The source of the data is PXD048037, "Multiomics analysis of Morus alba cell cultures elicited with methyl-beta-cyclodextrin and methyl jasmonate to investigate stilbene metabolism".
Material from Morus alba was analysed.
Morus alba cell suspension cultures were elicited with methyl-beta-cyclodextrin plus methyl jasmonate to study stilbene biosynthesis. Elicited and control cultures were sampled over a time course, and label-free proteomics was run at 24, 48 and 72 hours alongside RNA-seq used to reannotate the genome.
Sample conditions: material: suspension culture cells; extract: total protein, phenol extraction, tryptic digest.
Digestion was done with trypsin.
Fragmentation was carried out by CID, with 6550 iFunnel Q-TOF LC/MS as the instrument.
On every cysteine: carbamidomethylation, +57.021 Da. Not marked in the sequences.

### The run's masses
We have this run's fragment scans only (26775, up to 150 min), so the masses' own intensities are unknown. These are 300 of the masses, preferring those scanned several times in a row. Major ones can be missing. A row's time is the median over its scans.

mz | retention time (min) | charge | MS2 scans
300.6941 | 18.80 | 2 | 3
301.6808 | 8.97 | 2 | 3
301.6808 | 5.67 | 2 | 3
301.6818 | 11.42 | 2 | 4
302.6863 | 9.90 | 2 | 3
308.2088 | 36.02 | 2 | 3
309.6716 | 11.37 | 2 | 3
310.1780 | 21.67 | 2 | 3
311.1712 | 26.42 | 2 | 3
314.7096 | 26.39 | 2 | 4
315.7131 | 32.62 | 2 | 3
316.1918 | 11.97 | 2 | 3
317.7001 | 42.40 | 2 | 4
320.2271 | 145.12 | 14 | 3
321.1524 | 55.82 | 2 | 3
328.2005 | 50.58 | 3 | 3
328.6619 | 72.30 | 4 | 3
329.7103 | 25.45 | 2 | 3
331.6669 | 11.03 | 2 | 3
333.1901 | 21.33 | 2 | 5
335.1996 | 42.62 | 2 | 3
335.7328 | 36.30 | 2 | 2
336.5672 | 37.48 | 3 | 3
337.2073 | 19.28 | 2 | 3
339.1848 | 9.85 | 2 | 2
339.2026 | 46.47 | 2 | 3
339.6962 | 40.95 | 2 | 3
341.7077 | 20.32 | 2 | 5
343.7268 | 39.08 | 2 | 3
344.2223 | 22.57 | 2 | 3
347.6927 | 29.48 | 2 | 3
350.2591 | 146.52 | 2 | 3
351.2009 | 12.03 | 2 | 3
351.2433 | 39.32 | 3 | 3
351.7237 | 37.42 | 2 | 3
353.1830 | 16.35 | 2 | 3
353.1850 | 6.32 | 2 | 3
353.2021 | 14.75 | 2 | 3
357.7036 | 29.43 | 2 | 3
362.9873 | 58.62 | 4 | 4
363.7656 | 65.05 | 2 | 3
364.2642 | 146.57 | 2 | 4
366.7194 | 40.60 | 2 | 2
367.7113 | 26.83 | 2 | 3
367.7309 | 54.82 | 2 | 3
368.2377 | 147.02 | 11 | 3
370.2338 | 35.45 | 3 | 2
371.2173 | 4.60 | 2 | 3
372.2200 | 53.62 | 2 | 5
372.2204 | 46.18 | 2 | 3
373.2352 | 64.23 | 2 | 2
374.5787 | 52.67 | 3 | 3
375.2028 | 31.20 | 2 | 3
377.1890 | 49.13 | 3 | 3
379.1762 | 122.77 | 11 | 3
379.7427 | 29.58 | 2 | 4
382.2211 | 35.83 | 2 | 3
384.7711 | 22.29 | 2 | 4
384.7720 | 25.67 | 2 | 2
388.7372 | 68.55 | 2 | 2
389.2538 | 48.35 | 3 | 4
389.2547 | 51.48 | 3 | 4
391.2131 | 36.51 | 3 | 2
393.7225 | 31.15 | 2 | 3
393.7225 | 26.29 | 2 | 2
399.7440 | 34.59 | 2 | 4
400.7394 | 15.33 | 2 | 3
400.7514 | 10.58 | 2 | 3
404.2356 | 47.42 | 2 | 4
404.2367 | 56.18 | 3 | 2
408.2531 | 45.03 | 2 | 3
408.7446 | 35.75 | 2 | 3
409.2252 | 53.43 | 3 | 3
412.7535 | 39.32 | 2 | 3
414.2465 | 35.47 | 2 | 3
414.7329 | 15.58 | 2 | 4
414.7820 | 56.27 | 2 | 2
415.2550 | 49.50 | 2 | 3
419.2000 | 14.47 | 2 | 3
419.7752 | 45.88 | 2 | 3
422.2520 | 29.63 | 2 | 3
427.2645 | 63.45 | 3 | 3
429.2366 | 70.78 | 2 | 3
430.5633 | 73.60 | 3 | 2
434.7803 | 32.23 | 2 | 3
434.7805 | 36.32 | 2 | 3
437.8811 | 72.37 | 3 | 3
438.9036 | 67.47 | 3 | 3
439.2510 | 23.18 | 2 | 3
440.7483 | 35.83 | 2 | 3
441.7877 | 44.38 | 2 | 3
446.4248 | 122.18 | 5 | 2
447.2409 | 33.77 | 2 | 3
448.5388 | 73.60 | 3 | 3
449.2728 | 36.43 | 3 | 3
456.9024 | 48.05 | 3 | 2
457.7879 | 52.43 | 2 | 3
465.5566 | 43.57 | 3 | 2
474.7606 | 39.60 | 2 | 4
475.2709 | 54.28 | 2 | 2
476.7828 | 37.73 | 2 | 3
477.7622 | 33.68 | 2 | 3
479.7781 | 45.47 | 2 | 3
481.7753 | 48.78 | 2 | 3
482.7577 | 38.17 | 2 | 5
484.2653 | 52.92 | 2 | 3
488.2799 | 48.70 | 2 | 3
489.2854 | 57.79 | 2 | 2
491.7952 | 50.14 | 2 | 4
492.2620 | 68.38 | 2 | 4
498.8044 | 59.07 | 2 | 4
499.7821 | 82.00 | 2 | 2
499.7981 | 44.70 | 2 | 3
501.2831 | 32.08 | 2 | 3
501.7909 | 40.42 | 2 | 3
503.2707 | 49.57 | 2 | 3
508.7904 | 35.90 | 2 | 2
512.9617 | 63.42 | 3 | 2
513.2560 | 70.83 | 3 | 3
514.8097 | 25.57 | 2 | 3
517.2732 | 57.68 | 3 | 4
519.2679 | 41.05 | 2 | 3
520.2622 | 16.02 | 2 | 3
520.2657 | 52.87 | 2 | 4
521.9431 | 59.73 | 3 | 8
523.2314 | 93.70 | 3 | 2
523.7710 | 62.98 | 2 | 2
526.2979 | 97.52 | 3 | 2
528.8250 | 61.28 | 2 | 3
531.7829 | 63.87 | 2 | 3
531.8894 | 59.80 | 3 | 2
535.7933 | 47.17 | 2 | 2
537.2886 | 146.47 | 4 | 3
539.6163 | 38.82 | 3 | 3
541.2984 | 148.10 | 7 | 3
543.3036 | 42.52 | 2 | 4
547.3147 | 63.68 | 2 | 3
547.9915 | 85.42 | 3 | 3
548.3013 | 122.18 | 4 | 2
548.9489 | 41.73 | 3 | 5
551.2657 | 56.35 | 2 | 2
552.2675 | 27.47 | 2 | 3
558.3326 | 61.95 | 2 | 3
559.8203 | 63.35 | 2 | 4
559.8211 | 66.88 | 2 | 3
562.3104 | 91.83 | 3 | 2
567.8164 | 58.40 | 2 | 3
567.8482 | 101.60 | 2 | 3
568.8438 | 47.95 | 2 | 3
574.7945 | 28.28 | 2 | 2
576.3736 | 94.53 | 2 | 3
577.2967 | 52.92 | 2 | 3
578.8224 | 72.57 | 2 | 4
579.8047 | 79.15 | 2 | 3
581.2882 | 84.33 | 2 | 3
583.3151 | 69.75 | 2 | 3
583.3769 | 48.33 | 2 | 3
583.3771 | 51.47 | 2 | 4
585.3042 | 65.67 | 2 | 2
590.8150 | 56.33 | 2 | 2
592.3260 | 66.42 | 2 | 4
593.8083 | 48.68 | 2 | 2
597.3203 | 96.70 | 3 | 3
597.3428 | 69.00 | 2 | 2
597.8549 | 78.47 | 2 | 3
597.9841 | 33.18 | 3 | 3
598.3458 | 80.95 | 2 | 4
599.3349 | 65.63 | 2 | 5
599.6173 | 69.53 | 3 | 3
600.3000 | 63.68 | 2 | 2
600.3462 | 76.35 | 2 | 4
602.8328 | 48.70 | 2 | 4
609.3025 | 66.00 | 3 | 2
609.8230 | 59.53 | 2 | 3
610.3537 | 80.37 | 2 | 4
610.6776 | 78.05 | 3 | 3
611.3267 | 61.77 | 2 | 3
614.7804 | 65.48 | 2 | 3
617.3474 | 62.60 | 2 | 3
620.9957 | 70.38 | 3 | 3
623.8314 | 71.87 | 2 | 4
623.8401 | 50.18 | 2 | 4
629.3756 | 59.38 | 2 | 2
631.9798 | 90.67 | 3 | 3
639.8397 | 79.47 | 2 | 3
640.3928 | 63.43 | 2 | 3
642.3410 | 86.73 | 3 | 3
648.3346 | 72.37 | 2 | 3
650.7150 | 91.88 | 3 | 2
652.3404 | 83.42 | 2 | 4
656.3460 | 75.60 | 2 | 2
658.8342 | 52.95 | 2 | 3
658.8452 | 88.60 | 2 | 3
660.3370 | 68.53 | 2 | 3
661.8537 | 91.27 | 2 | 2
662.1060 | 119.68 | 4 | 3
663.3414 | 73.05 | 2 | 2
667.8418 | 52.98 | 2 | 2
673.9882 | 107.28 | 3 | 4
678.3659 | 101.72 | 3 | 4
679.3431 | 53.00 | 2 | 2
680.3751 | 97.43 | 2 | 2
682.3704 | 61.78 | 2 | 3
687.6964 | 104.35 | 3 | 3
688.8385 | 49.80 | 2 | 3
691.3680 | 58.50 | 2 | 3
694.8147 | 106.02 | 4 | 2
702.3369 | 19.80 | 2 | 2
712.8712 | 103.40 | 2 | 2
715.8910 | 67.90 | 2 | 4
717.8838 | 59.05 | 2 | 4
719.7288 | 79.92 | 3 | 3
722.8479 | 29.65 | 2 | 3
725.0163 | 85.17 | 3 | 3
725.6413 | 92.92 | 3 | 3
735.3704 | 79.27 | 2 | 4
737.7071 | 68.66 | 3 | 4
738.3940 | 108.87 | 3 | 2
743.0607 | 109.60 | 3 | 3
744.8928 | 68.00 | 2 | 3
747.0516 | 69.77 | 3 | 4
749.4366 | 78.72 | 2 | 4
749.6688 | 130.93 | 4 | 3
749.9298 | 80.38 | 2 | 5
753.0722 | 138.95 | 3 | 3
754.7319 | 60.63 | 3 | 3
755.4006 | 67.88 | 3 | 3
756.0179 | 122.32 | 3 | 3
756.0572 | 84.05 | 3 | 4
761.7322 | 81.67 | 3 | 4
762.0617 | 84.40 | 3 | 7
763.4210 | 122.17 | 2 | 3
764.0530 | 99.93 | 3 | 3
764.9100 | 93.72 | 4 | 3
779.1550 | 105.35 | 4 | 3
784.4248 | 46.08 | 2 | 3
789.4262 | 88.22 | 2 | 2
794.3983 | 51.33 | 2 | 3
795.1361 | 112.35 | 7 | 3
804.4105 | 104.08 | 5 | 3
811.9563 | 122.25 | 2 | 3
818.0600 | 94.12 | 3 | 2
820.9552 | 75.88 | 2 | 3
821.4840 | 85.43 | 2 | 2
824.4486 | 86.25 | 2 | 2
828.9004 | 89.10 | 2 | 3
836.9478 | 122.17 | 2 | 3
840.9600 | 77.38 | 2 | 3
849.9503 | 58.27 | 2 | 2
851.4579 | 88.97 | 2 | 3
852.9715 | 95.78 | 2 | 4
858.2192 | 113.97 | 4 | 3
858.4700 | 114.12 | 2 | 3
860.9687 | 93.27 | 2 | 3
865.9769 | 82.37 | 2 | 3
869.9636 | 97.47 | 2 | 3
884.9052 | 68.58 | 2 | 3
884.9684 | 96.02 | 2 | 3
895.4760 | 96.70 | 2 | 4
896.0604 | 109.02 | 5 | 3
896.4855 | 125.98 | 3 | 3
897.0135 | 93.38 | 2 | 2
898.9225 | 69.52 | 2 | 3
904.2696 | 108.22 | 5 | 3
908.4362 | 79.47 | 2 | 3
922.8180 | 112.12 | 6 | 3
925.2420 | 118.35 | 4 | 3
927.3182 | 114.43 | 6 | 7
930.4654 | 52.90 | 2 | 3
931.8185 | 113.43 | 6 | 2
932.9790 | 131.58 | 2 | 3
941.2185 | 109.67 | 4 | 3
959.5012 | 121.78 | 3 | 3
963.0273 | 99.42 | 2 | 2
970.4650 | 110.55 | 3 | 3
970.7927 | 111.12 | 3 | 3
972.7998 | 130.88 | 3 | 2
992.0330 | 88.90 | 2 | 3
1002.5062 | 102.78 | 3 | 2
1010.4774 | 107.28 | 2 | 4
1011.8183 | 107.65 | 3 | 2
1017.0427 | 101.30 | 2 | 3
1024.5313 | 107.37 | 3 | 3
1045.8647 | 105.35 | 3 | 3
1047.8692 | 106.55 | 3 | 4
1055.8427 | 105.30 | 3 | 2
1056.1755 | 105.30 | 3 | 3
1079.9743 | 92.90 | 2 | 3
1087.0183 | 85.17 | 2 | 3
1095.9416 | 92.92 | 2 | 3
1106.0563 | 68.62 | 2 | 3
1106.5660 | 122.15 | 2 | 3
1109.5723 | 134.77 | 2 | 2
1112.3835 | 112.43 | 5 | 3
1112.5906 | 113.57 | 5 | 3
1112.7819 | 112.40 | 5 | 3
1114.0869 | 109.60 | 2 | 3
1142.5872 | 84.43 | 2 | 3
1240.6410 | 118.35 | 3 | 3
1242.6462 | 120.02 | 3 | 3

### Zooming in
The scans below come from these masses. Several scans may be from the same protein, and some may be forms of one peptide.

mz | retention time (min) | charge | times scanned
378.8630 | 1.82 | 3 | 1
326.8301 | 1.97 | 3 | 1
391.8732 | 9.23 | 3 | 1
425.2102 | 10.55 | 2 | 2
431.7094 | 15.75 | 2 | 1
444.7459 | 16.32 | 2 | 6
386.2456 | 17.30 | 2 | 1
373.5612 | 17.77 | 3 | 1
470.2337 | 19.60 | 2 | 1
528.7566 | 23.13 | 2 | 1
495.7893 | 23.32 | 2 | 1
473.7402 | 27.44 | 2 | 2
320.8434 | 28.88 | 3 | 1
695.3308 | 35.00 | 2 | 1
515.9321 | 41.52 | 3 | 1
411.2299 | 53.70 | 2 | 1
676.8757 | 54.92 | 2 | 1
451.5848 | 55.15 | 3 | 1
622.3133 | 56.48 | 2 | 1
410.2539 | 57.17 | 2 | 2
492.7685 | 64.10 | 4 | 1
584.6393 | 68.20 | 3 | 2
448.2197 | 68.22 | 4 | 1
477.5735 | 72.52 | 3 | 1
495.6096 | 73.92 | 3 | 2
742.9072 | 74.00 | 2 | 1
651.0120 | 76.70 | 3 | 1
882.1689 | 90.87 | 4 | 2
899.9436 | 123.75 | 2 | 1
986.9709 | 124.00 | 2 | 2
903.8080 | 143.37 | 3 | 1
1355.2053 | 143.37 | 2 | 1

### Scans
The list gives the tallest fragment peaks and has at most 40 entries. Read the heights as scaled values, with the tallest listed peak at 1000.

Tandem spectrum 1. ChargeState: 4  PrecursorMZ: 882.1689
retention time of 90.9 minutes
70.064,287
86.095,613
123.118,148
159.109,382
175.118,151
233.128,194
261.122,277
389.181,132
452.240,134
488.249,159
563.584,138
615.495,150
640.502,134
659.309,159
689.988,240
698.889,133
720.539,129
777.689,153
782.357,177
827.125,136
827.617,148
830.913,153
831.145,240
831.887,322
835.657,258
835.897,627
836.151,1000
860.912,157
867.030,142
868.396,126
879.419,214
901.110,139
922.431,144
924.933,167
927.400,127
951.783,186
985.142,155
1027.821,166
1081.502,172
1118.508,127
Likeliest peptide: not identified

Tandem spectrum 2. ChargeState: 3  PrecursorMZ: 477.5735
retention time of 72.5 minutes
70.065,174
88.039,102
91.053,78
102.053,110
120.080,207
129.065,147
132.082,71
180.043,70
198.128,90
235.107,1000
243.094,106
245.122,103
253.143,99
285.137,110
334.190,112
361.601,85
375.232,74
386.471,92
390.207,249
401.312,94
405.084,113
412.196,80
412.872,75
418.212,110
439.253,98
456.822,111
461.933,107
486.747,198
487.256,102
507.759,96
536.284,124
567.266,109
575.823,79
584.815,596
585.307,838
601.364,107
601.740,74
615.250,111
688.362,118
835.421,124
Likeliest peptide: DFPVHFPSELSR
Confidence in the match: 99%
Fragment ions: 70.065 imm. P | 88.039 a1 | 120.080 imm. F | 235.107 a2 | 245.122 y2-17 | 375.232 y3 | 390.207 y10^3 | 418.212 y7^2 | 486.747 y8^2 | 487.256 y4-17 | 536.284 y9^2 | 584.815 y10^2 | 688.362 y6 | 835.421 y7

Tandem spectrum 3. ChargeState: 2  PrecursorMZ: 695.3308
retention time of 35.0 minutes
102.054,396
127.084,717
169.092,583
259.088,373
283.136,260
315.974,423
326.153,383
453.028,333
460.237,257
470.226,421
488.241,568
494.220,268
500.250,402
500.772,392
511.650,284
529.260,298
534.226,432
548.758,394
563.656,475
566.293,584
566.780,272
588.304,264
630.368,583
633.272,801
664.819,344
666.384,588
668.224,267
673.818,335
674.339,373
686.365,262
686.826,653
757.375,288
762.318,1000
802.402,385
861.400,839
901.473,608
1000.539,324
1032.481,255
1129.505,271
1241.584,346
Likeliest peptide: EEVK[Carbamyl]VEVEDDR
Confidence in the match: 90%
Fragment ions: 102.054 a1 | 259.088 b2 | 529.260 b4 | 534.226 y4 | 566.293 y9^2 | 633.272 y5 | 686.826 precursor-17^2 | 757.375 b6 | 762.318 y6 | 861.400 y7 | 1032.481 y8

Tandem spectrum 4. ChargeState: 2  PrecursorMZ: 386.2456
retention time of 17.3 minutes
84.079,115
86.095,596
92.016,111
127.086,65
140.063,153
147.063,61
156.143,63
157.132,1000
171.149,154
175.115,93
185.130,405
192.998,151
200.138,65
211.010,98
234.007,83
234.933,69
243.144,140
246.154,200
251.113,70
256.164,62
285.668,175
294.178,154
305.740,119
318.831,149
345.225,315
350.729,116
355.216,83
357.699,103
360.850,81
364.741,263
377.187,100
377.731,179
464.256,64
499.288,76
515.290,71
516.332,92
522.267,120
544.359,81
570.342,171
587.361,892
Likeliest peptide: AIAK[Carbamyl]VAR
Confidence in the match: 90%
Fragment ions: 86.095 imm. L/I | 157.132 a2 | 185.130 b2 | 243.144 AK[Carbamyl] internal | 246.154 y2 | 256.164 b3 | 285.668 y5-17^2 | 345.225 y3 | 350.729 y6^2 | 377.731 precursor-17^2 | 516.332 y4 | 570.342 y5-17 | 587.361 y5

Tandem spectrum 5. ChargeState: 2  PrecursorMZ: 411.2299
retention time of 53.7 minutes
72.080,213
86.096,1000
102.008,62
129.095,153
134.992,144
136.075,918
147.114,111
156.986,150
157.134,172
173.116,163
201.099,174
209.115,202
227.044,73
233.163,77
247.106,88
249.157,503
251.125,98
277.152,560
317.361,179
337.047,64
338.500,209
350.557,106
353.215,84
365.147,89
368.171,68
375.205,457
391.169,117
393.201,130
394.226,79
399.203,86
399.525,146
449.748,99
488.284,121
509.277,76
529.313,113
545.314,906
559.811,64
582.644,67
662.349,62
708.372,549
Likeliest peptide: LYGLPMK
Confidence in the match: 90%
Fragment ions: 86.096 imm. L/I | 136.075 imm. Y | 147.114 y1 | 249.157 a2 | 277.152 b2 | 375.205 y3 | 399.203 GLPM internal | 488.284 y4 | 545.314 y5 | 708.372 y6

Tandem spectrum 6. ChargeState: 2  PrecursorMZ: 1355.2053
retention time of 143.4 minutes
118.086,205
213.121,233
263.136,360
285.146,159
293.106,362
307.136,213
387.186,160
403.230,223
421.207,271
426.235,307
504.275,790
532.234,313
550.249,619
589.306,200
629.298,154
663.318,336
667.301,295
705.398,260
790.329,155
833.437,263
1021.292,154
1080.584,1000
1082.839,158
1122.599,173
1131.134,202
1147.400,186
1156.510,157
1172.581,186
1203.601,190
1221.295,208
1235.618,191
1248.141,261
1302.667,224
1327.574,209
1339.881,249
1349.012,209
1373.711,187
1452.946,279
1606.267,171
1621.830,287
Likeliest peptide: GVYETPGGTILFTAVQELESLTLDR
Confidence in the match: 90%
Fragment ions: 263.136 VY internal | 403.230 y3 | 426.235 PGGTI internal | 504.275 y4 | 532.234 b5-18 | 550.249 b5 | 629.298 b6-18 | 833.437 y7 | 1080.584 y20^2 | 1122.599 y21-17^2 | 1203.601 y10 | 1235.618 b12 | 1302.667 y11 | 1373.711 y12 | 1621.830 y14

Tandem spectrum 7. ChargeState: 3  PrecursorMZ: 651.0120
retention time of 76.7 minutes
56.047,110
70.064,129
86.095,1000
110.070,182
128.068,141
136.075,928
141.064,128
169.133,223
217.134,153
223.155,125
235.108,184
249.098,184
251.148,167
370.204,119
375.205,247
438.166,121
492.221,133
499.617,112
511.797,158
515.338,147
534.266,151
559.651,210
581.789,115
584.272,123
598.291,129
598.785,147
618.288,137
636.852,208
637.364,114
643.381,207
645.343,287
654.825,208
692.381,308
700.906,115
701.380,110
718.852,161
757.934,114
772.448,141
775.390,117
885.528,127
Likeliest peptide: [Gln->pyro-Glu]-QYYLQHIHELQLQVR
Confidence in the match: 99%
Fragment ions: 86.095 imm. L/I | 110.070 imm. H | 136.075 imm. Y | 438.166 b3 | 511.797 y8^2 | 515.338 y4 | 559.651 y13^3 | 598.291 b9^2 | 636.852 y10^2 | 643.381 y5 | 645.343 precursor-17^3 | 654.825 b10^2 | 692.381 y11-17^2 | 718.852 b11^2 | 775.390 b12^2 | 885.528 y7

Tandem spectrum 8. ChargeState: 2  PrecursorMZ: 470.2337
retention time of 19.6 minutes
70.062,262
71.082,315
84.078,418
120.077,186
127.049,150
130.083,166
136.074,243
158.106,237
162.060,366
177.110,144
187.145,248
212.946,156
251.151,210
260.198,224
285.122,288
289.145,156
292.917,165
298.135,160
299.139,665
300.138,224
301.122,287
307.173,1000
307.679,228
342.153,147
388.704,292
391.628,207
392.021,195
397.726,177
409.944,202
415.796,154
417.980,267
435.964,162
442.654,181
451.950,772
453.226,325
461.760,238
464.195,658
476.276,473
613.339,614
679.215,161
Likeliest peptide: YYHLTSR
Confidence in the match: 85%
Fragment ions: 136.074 imm. Y | 289.145 b4^2 | 299.139 a2 | 307.173 y5^2 | 388.704 y6^2 | 464.195 b3 | 476.276 y4 | 613.339 y5

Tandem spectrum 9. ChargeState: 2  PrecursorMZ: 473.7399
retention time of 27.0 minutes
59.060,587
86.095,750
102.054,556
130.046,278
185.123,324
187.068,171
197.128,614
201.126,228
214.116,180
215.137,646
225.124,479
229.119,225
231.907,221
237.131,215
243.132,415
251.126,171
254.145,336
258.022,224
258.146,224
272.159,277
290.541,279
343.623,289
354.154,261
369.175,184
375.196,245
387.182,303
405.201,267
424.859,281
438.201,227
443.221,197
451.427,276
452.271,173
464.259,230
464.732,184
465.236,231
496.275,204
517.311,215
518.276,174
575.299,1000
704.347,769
Likeliest peptide: ELEGLEEK
Confidence in the match: 95%
Fragment ions: 86.095 imm. L/I | 102.054 a1 | 215.137 a2 | 225.124 b2-18 | 243.132 b2 | 251.126 y4-17^2 | 258.146 y2-18 | 387.182 y3-18 | 405.201 y3 | 464.732 precursor-18^2 | 518.276 y4 | 575.299 y5 | 704.347 y6

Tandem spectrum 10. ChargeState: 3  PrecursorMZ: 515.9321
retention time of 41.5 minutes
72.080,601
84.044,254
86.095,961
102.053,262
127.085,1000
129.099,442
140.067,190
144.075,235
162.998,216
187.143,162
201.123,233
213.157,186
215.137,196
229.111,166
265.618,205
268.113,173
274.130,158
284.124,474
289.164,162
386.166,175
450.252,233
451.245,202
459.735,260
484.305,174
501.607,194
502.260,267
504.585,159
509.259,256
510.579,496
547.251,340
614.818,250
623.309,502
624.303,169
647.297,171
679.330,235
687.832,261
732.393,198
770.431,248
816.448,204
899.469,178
Likeliest peptide: none found

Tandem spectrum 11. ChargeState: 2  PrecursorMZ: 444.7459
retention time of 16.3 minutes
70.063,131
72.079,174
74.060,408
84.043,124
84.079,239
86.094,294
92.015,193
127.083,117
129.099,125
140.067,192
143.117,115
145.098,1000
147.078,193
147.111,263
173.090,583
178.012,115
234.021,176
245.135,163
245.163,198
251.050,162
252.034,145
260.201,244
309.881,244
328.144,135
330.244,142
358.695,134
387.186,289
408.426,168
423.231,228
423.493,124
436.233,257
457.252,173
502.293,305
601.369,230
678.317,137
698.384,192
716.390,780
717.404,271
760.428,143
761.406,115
Likeliest peptide: TADVGQGIK
Confidence in the match: 95%
Fragment ions: 72.079 imm. V | 74.060 a1 | 84.043 imm. Q-17 | 84.079 imm. K-17 | 86.094 imm. L/I | 145.098 a2 | 147.111 y1 | 173.090 b2 | 260.201 y2 | 358.695 y7^2 | 387.186 b4 | 436.233 precursor-17^2 | 502.293 y5 | 601.369 y6 | 698.384 y7-18 | 716.390 y7

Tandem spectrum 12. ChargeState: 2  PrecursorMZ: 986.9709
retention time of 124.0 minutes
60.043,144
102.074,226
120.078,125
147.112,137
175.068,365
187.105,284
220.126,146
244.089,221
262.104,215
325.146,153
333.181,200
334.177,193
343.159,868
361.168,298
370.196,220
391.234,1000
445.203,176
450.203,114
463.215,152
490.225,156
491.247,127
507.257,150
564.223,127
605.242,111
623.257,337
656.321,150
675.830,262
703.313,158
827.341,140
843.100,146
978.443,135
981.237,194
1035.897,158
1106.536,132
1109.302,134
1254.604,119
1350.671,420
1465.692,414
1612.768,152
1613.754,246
Likeliest peptide: SSSVFDPFSLDVWDPFK
Confidence in the match: 99%
Fragment ions: 60.043 a1 | 120.078 imm. F | 147.112 y1 | 175.068 b2 | 187.105 SV internal | 244.089 b3-18 | 262.104 b3 | 334.177 SVF internal | 343.159 b4-18 | 361.168 b4 | 391.234 y3 | 463.215 FSLD internal | 490.225 b5-18 | 605.242 b6-18 | 623.257 b6 | 675.830 y11^2 | 978.443 precursor-17^2 | 1106.536 y9 | 1350.671 y11 | 1465.692 y12 | 1612.768 y13

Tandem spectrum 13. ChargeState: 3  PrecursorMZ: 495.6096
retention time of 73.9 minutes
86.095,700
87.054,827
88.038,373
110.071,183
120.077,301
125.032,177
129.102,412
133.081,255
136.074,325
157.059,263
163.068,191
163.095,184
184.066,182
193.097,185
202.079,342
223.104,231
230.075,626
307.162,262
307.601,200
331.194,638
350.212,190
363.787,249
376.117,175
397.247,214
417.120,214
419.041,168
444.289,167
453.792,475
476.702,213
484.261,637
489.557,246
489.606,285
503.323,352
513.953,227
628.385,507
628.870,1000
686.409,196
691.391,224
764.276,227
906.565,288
Likeliest peptide: NDSYVLHLVLPSK
Confidence in the match: 99%
Fragment ions: 86.095 imm. L/I | 87.054 a1 | 88.038 imm. D | 110.071 imm. H | 129.102 y1-18 | 136.074 imm. Y | 202.079 a2 | 230.075 b2 | 331.194 y3 | 397.247 y7^2 | 444.289 y4 | 453.792 y8^2 | 489.606 precursor-18^3 | 503.323 y9^2 | 628.385 y11^2 | 906.565 y8

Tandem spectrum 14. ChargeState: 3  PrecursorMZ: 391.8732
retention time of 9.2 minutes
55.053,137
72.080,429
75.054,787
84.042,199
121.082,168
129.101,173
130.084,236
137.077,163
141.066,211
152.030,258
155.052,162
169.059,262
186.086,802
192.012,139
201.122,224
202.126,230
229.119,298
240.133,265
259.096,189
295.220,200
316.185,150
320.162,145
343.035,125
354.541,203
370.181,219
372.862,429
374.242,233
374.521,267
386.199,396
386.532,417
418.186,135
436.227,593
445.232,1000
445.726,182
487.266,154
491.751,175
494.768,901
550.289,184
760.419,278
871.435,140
Likeliest peptide: GQVEEEKGGIK
Confidence in the match: 90%
Fragment ions: 72.080 imm. V | 129.101 y1-18 | 130.084 y1-17 | 169.059 b2-17 | 186.086 b2 | 201.122 VE-28 internal | 229.119 VE internal | 374.242 y4 | 386.199 precursor-17^3 | 386.532 precursor-17^3 M+1 | 436.227 y8-18^2 | 445.232 y8^2 | 494.768 y9^2 | 550.289 y10-17^2 | 760.419 y7 | 871.435 y8-18

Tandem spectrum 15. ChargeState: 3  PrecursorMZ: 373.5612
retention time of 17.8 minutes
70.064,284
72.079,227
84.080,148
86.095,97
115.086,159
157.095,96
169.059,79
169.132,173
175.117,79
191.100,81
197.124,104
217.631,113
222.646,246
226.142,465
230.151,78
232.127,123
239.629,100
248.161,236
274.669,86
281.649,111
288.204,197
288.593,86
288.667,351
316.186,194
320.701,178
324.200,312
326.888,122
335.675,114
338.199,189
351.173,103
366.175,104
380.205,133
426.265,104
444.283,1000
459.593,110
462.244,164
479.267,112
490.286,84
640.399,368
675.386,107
Likeliest peptide: KHNVPVPVTK
Confidence in the match: 98%
Fragment ions: 70.064 imm. P | 72.079 imm. V | 84.080 imm. K-17 | 222.646 y4^2 | 230.151 y2-18 | 248.161 y2 | 288.667 b5^2 | 320.701 y6^2 | 338.199 b6^2 | 380.205 b3 | 426.265 y4-18 | 444.283 y4 | 462.244 b4-17 | 479.267 b4 | 640.399 y6 | 675.386 b6

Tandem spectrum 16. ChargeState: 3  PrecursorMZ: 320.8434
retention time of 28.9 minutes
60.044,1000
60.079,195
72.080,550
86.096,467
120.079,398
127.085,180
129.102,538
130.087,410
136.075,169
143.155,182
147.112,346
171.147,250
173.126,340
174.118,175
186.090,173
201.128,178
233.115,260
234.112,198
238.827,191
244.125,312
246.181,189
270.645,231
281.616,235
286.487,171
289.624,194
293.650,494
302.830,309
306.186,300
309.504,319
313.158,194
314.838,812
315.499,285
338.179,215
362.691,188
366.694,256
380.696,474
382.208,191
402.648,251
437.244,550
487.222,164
Likeliest peptide: SIHEFTVK
Confidence in the match: 99%
Fragment ions: 60.044 a1 | 72.080 imm. V | 86.096 imm. L/I | 120.079 imm. F | 129.102 y1-18 | 130.087 y1-17 | 147.112 y1 | 173.126 a2 | 174.118 y3^2 | 234.112 b4^2 | 246.181 y2 | 314.838 precursor-18^3 | 338.179 b3 | 380.696 y6^2 | 437.244 y7^2

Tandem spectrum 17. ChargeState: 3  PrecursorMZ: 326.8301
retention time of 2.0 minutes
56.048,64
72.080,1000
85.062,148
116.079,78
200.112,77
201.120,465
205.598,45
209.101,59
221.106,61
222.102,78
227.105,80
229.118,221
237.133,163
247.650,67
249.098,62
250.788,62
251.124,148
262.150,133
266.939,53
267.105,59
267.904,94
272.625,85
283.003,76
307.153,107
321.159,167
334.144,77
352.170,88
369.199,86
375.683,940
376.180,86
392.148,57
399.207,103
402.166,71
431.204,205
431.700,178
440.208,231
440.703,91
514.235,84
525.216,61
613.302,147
Likeliest peptide: VEHVDHSR
Confidence in the match: 99%
Fragment ions: 72.080 imm. V | 201.120 a2 | 229.118 b2 | 237.133 HV internal | 249.098 EH-18 internal | 262.150 y2 | 267.105 EH internal | 307.153 y5^2 | 321.159 precursor-17^3 | 375.683 y6^2 | 399.207 y3 | 431.204 y7-18^2 | 440.208 y7^2 | 514.235 y4 | 613.302 y5

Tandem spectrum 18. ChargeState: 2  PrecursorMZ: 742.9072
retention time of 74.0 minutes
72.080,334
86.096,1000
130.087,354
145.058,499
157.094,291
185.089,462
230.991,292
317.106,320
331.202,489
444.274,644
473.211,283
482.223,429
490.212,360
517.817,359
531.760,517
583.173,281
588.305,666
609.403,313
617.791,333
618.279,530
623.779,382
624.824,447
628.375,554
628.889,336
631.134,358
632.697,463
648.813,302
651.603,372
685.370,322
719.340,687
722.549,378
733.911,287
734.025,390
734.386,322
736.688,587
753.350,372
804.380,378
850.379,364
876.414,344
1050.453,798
Likeliest peptide: NDSYVLHLVLPSK
Confidence in the match: 90%
Fragment ions: 72.080 imm. V | 86.096 imm. L/I | 130.087 y1-17 | 317.106 b3 | 331.202 y3 | 444.274 y4 | 628.375 y11^2 | 733.911 precursor-18^2 | 734.386 precursor-17^2

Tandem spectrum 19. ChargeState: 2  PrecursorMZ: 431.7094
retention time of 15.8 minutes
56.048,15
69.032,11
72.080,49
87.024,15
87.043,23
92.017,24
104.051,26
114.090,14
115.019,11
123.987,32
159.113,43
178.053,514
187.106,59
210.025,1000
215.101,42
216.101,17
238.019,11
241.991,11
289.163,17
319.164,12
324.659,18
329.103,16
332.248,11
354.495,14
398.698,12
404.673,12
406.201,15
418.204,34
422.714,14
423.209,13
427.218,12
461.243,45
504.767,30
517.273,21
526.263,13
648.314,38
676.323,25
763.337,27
Likeliest peptide: VDMVENR
Confidence in the match: 90%
Fragment ions: 72.080 imm. V | 104.051 imm. M | 187.106 a2 | 215.101 b2 | 289.163 y2 | 324.659 y5^2 | 418.204 y3 | 517.273 y4 | 648.314 y5 | 763.337 y6

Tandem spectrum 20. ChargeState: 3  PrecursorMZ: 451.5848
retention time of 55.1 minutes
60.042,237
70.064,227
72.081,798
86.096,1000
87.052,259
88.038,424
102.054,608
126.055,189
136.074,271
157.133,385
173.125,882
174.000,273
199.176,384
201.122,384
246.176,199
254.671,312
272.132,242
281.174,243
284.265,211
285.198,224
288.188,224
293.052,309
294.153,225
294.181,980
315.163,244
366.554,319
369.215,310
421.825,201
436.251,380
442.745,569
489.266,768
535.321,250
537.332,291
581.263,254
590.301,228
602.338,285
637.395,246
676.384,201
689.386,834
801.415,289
Likeliest peptide: IQPPVESLDQVK
Confidence in the match: 90%
Fragment ions: 70.064 imm. P | 72.081 imm. V | 86.096 imm. L/I | 88.038 imm. D | 102.054 imm. E | 246.176 y2 | 294.181 PPV internal | 436.251 b4 | 489.266 y4 | 535.321 b5 | 602.338 y5 | 689.386 y6 | 801.415 y7-17

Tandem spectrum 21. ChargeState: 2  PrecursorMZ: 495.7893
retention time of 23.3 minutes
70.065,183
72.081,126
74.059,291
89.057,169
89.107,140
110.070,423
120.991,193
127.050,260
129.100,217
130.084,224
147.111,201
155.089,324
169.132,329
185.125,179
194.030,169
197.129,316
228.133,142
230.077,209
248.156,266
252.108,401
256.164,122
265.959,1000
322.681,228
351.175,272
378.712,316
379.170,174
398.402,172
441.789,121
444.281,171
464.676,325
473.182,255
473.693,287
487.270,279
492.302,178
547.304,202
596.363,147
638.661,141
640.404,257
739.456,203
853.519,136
Against scan 15, this peptide measures about 128.10 Da lighter. Shared peaks include that scan's y2, y4 and y6. Moved by the same mass: that scan's b3 to 252.108 (b2 here), b4 to 351.175 (b3 here).
Likeliest peptide: HNVPVPVTK
Confidence in the match: 99%
Fragment ions: 70.065 imm. P | 72.081 imm. V | 74.059 imm. T | 110.070 imm. H | 129.100 y1-18 | 130.084 y1-17 | 147.111 y1 | 248.156 y2 | 252.108 b2 | 322.681 b6^2 | 351.175 b3 | 444.281 y4 | 487.270 precursor-17^2 | 547.304 b5 | 640.404 y6 | 853.519 y8

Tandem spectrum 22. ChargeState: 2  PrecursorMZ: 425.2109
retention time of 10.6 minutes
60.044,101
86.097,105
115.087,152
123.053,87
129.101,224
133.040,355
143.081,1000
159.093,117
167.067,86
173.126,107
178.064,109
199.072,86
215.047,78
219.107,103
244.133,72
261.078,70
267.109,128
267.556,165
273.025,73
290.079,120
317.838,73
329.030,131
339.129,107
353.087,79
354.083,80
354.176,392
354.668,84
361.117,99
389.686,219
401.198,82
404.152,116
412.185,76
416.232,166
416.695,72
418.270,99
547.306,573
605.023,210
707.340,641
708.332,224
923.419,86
Likeliest peptide: AACEASLK
Confidence in the match: 98%
Fragment ions: 60.044 imm. S | 86.097 imm. L/I | 115.087 a2 | 129.101 y1-18 | 143.081 b2 | 290.079 CE internal | 354.176 y6^2 | 361.117 ACE internal | 389.686 y7^2 | 416.695 precursor-17^2 | 418.270 y4 | 547.306 y5 | 707.340 y6

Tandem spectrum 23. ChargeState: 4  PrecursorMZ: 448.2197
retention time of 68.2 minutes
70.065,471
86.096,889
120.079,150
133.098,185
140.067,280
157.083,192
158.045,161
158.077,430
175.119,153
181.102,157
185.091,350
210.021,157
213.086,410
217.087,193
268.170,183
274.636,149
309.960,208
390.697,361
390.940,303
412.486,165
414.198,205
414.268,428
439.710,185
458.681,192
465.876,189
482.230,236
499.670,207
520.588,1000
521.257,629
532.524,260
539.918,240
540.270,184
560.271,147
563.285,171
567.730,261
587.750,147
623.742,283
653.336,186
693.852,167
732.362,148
Likeliest peptide: not identified

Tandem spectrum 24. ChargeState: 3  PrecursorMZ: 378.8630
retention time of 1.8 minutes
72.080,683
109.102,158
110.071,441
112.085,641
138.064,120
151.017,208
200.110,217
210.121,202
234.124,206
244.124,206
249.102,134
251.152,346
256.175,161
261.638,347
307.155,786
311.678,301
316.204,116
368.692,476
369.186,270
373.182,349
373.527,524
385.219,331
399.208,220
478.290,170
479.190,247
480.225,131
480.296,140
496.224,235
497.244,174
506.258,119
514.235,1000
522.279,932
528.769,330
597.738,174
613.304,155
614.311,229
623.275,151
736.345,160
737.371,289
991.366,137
Compared with scan 17, the neutral mass is about 156.10 Da heavier. Shared peaks include that scan's y3, y4, y5 and y5^2. Moved by the same mass: that scan's b2 to 385.219 (b3 here).
Likeliest peptide: RVEHVDHSR
Confidence in the match: 99%
Fragment ions: 72.080 imm. V | 110.071 imm. H | 200.110 y3^2 | 256.175 b2 | 261.638 b4^2 | 307.155 y5^2 | 368.692 b6^2 | 373.182 precursor-17^3 | 385.219 b3 | 399.208 y3 | 496.224 y4-18 | 514.235 y4 | 522.279 b4 | 613.304 y5

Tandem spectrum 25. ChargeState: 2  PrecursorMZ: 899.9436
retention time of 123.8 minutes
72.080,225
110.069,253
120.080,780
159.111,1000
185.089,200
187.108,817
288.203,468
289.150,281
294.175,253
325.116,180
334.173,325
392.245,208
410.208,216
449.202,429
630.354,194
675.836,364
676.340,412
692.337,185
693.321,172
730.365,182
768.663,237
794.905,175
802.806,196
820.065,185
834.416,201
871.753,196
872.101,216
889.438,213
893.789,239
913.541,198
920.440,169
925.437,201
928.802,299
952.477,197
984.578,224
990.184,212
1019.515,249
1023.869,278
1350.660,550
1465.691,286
Against scan 12, this peptide measures about 174.05 Da lighter. Recurring here: that scan's y11, y11^2 and y12. Moved by the same mass: that scan's b4 to 187.108 (b2 here), b6 to 449.202 (b4 here).
Likeliest peptide: SVFDPFSLDVWDPFK
Confidence in the match: 80%
Fragment ions: 72.080 imm. V | 120.080 imm. F | 159.111 a2 | 187.108 b2 | 334.173 b3 | 449.202 b4 | 675.836 y11^2 | 676.340 y11^2 M+1 | 692.337 y5 | 693.321 b6 | 1019.515 y8 | 1350.660 y11 | 1465.691 y12

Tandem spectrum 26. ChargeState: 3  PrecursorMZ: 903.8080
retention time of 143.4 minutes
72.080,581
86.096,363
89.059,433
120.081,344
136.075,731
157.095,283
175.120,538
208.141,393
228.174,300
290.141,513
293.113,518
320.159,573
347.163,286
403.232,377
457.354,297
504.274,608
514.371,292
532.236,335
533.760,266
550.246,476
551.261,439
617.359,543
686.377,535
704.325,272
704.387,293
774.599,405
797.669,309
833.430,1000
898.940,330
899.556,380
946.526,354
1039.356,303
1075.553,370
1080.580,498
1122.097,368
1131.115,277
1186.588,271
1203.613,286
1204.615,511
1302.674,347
Same neutral mass as scan 6, in a different charge state and at about the same time. Recurring here: that scan's b5, y3, y4, y7, y10, y11 and y20^2.
Likeliest peptide: GVYETPGGTILFTAVQELESLTLDR
Confidence in the match: 99%
Fragment ions: 72.080 imm. V | 86.096 imm. L/I | 120.081 imm. F | 136.075 imm. Y | 157.095 b2 | 175.120 y1 | 290.141 y2 | 293.113 YE internal | 320.159 b3 | 403.232 y3 | 504.274 y4 | 532.236 b5-18 | 550.246 b5 | 617.359 y5 | 686.377 y6-18 | 704.325 b7 | 704.387 y6 | 833.430 y7 | 946.526 y8 | 1075.553 y9 | 1080.580 y20^2 | 1122.097 y21-18^2 | 1131.115 y21^2 | 1186.588 y10-17 | 1203.613 y10 | 1302.674 y11

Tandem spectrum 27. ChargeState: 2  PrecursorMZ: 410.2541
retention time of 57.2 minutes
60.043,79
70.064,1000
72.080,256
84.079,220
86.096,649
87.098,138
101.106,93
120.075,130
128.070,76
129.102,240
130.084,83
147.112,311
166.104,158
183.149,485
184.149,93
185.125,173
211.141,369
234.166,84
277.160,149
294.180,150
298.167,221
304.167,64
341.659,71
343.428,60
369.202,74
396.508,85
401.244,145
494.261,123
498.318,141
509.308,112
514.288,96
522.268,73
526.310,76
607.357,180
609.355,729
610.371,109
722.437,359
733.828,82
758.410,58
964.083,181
Likeliest peptide: PLTTLFK
Confidence in the match: 95%
Fragment ions: 70.064 imm. P | 84.079 imm. K-17 | 86.096 imm. L/I | 87.098 imm. L/I M+1 | 101.106 imm. K | 129.102 y1-18 | 130.084 y1-17 | 147.112 y1 | 183.149 a2 | 211.141 b2 | 294.180 y2 | 401.244 precursor-18^2 | 609.355 y5 | 722.437 y6

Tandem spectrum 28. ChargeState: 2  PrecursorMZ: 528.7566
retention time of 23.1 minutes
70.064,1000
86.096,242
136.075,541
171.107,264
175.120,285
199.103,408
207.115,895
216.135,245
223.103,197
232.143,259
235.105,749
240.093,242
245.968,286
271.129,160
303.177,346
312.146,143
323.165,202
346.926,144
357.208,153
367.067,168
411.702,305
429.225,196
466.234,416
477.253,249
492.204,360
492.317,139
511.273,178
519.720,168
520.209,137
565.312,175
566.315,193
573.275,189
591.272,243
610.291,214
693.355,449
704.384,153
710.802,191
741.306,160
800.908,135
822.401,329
Likeliest peptide: YAEQVYAGR
Confidence in the match: 99%
Fragment ions: 136.075 imm. Y | 175.120 y1 | 207.115 a2 | 232.143 y2 | 235.105 b2 | 303.177 y3 | 411.702 y7^2 | 466.234 y4 | 492.204 b4 | 565.312 y5 | 573.275 b5-18 | 591.272 b5 | 693.355 y6 | 822.401 y7

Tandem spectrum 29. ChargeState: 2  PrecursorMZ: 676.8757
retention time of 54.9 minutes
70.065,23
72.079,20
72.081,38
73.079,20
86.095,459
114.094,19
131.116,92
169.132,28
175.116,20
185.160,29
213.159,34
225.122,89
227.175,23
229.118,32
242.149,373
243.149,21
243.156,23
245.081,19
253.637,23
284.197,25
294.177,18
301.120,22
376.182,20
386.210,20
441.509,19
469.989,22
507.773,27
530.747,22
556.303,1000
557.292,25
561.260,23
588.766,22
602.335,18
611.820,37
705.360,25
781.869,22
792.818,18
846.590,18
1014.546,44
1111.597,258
Likeliest peptide: IQPPVESLDQVK
Confidence in the match: 60%
Fragment ions: 70.065 imm. P | 72.081 imm. V | 86.095 imm. L/I | 225.122 b2-17 | 229.118 VE internal | 242.149 b2 | 507.773 y9^2 | 556.303 y10^2 | 611.820 y11-17^2 | 1014.546 y9 | 1111.597 y10

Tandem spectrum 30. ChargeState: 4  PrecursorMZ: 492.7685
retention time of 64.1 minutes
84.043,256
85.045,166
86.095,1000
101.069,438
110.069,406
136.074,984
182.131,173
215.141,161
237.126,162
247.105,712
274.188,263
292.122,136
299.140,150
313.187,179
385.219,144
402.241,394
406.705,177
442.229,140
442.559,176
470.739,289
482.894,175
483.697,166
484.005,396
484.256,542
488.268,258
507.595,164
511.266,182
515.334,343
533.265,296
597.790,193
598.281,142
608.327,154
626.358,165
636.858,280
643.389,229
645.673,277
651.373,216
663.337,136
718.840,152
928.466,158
Relative to scan 7, this peptide measures about 17.03 Da heavier. The peaks in common include scan 7's y4, y5 and y10^2. Moved by the same mass, divided by the ion's charge: that scan's b10^2 to 663.337.
Likeliest peptide: QYYLQHIHELQLQVR
Confidence in the match: 90%
Fragment ions: 84.043 imm. E-18 | 86.095 imm. L/I | 101.069 a1 | 110.069 imm. H | 136.074 imm. Y | 274.188 y2 | 385.219 y3-17 | 402.241 y3 | 442.559 b10^3 | 488.268 precursor-18^4 | 515.334 y4 | 533.265 b8-18^2 | 597.790 b9-18^2 | 598.281 b9-17^2 | 626.358 y5-17 | 636.858 y10^2 | 643.389 y5 | 663.337 b10^2 | 718.840 b11-17^2 | 928.466 b7-18

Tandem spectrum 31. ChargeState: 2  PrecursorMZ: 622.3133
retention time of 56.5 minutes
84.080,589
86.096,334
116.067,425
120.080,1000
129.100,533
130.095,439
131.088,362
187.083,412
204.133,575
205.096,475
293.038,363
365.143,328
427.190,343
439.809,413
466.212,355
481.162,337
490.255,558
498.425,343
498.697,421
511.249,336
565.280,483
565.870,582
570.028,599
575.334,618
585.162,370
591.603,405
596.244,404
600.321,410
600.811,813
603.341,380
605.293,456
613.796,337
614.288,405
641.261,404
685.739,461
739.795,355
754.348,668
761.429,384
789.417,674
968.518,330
Likeliest peptide: FGSYWIK[Carbamyl]DGK
Confidence in the match: 90%
Fragment ions: 84.080 imm. K-17 | 86.096 imm. L/I | 120.080 imm. F | 129.100 y1-18 | 187.083 b2-18 | 204.133 y2 | 205.096 b2 | 490.255 y4 | 511.249 y8-18^2 | 603.341 y5 | 613.796 precursor-17^2 | 641.261 b5 | 754.348 b6 | 789.417 y6

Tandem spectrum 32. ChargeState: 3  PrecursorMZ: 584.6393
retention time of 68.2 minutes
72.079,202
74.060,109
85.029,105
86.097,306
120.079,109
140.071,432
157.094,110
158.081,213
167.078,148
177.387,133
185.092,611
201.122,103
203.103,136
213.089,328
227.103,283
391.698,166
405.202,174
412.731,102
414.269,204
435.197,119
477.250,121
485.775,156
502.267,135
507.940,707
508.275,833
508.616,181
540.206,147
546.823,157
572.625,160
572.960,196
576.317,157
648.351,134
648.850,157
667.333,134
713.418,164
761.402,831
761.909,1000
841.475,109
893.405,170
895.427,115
Likeliest peptide: ETPEAHVFQADLPGLK
Confidence in the match: 90%
Fragment ions: 72.079 imm. V | 74.060 y1^2 | 86.097 imm. L/I | 120.079 imm. F | 203.103 a2 | 213.089 b2-18 | 412.731 y8-17^2 | 414.269 y4 | 435.197 PEAH internal | 507.940 y14^3 | 508.275 y14^3 M+1 | 648.351 y12^2 | 648.850 y12^2 M+1 | 713.418 y7 | 761.402 y14^2 | 761.909 y14^2 M+1 | 841.475 y8 | 893.405 b8-18

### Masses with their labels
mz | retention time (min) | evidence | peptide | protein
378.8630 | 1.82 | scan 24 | RVEHVDHSR | monodehydroascorbate reductase (NADH) (W9QI51)
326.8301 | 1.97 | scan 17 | VEHVDHSR | monodehydroascorbate reductase (NADH) (W9QI51)
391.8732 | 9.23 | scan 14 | GQVEEEKGGIK | monodehydroascorbate reductase (NADH) (W9QI51)
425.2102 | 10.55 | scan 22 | AACEASLK | NADP-dependent oxidoreductase domain-containing protein (W9RWG0)
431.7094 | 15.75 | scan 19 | VDMVENR | argininosuccinate synthase (W9S1K2)
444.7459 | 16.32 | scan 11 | TADVGQGIK | argininosuccinate synthase (W9S1K2)
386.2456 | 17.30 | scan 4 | AIAK[Carbamyl]VAR | monodehydroascorbate reductase (NADH) (W9QI51)
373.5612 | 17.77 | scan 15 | KHNVPVPVTK | argininosuccinate synthase (W9S1K2)
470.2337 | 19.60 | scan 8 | YYHLTSR | Protein EXORDIUM (W9R7W8)
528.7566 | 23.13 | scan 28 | YAEQVYAGR | argininosuccinate synthase (W9S1K2)
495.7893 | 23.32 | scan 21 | HNVPVPVTK | argininosuccinate synthase (W9S1K2)
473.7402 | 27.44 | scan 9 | ELEGLEEK | argininosuccinate synthase (W9S1K2)
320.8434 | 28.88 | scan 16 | SIHEFTVK | Glutathione peroxidase (W9QT41)
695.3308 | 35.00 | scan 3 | EEVK[Carbamyl]VEVEDDR | SHSP domain-containing protein (W9QE87)
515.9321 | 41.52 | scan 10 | unknown | -
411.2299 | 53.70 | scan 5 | LYGLPMK | argininosuccinate synthase (W9S1K2)
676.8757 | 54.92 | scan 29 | IQPPVESLDQVK (uncertain) | monodehydroascorbate reductase (NADH) (W9QI51), if the peptide is right
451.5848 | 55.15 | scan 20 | IQPPVESLDQVK | monodehydroascorbate reductase (NADH) (W9QI51)
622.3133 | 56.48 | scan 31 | FGSYWIK[Carbamyl]DGK | monodehydroascorbate reductase (NADH) (W9QI51)
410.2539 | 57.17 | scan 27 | PLTTLFK | monodehydroascorbate reductase (NADH) (W9QI51)
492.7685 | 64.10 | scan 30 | QYYLQHIHELQLQVR | 26S protease regulatory subunit 8-A-like protein (W9RJE4)
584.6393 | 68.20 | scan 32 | ETPEAHVFQADLPGLK | SHSP domain-containing protein (W9QE87)
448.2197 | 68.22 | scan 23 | unknown | -
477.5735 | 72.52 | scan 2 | DFPVHFPSELSR | a variant or close relative of SHSP domain-containing protein (W9QE87)
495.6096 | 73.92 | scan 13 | NDSYVLHLVLPSK | 26S protease regulatory subunit 8-A-like protein (W9RJE4)
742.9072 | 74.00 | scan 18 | NDSYVLHLVLPSK | 26S protease regulatory subunit 8-A-like protein (W9RJE4)
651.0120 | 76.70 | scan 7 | [Gln->pyro-Glu]-QYYLQHIHELQLQVR | 26S protease regulatory subunit 8-A-like protein (W9RJE4)
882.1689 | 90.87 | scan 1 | unknown | -
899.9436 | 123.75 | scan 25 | SVFDPFSLDVWDPFK (uncertain) | SHSP domain-containing protein (W9QE87), if the peptide is right
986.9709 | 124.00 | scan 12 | SSSVFDPFSLDVWDPFK | SHSP domain-containing protein (W9QE87)
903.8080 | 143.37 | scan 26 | GVYETPGGTILFTAVQELESLTLDR | argininosuccinate synthase (W9S1K2)
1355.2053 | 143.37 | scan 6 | GVYETPGGTILFTAVQELESLTLDR | argininosuccinate synthase (W9S1K2)

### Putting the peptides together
- Scans 2, 3, 12 and 32: 4 peptides of SHSP domain-containing protein (L484_006026, W9QE87, Morus notabilis) or of its close relatives. Scan 25 may belong here too.
- Scans 4, 14, 17, 20, 24, 27 and 31: 7 peptides of monodehydroascorbate reductase (NADH) (L484_013778, W9QI51, Morus notabilis). These scans cover residues 263-280, 311-319, 381-390 and 434-452 of its 462 residues. Scan 29 may belong here too.
- Scans 5, 6, 9, 11, 15, 19, 21, 26 and 28: 8 peptides of argininosuccinate synthase (L484_002180, W9S1K2, Morus notabilis). These scans cover residues 53-69, 173-182, 268-274, 282-306, 319-327 and 396-402 of its 925 residues.
- Scans 7, 13, 18 and 30: 2 peptides of 26S protease regulatory subunit 8-A-like protein (L484_025637, W9RJE4, Morus notabilis). These scans cover residues 33-47 and 129-141 of its 397 residues.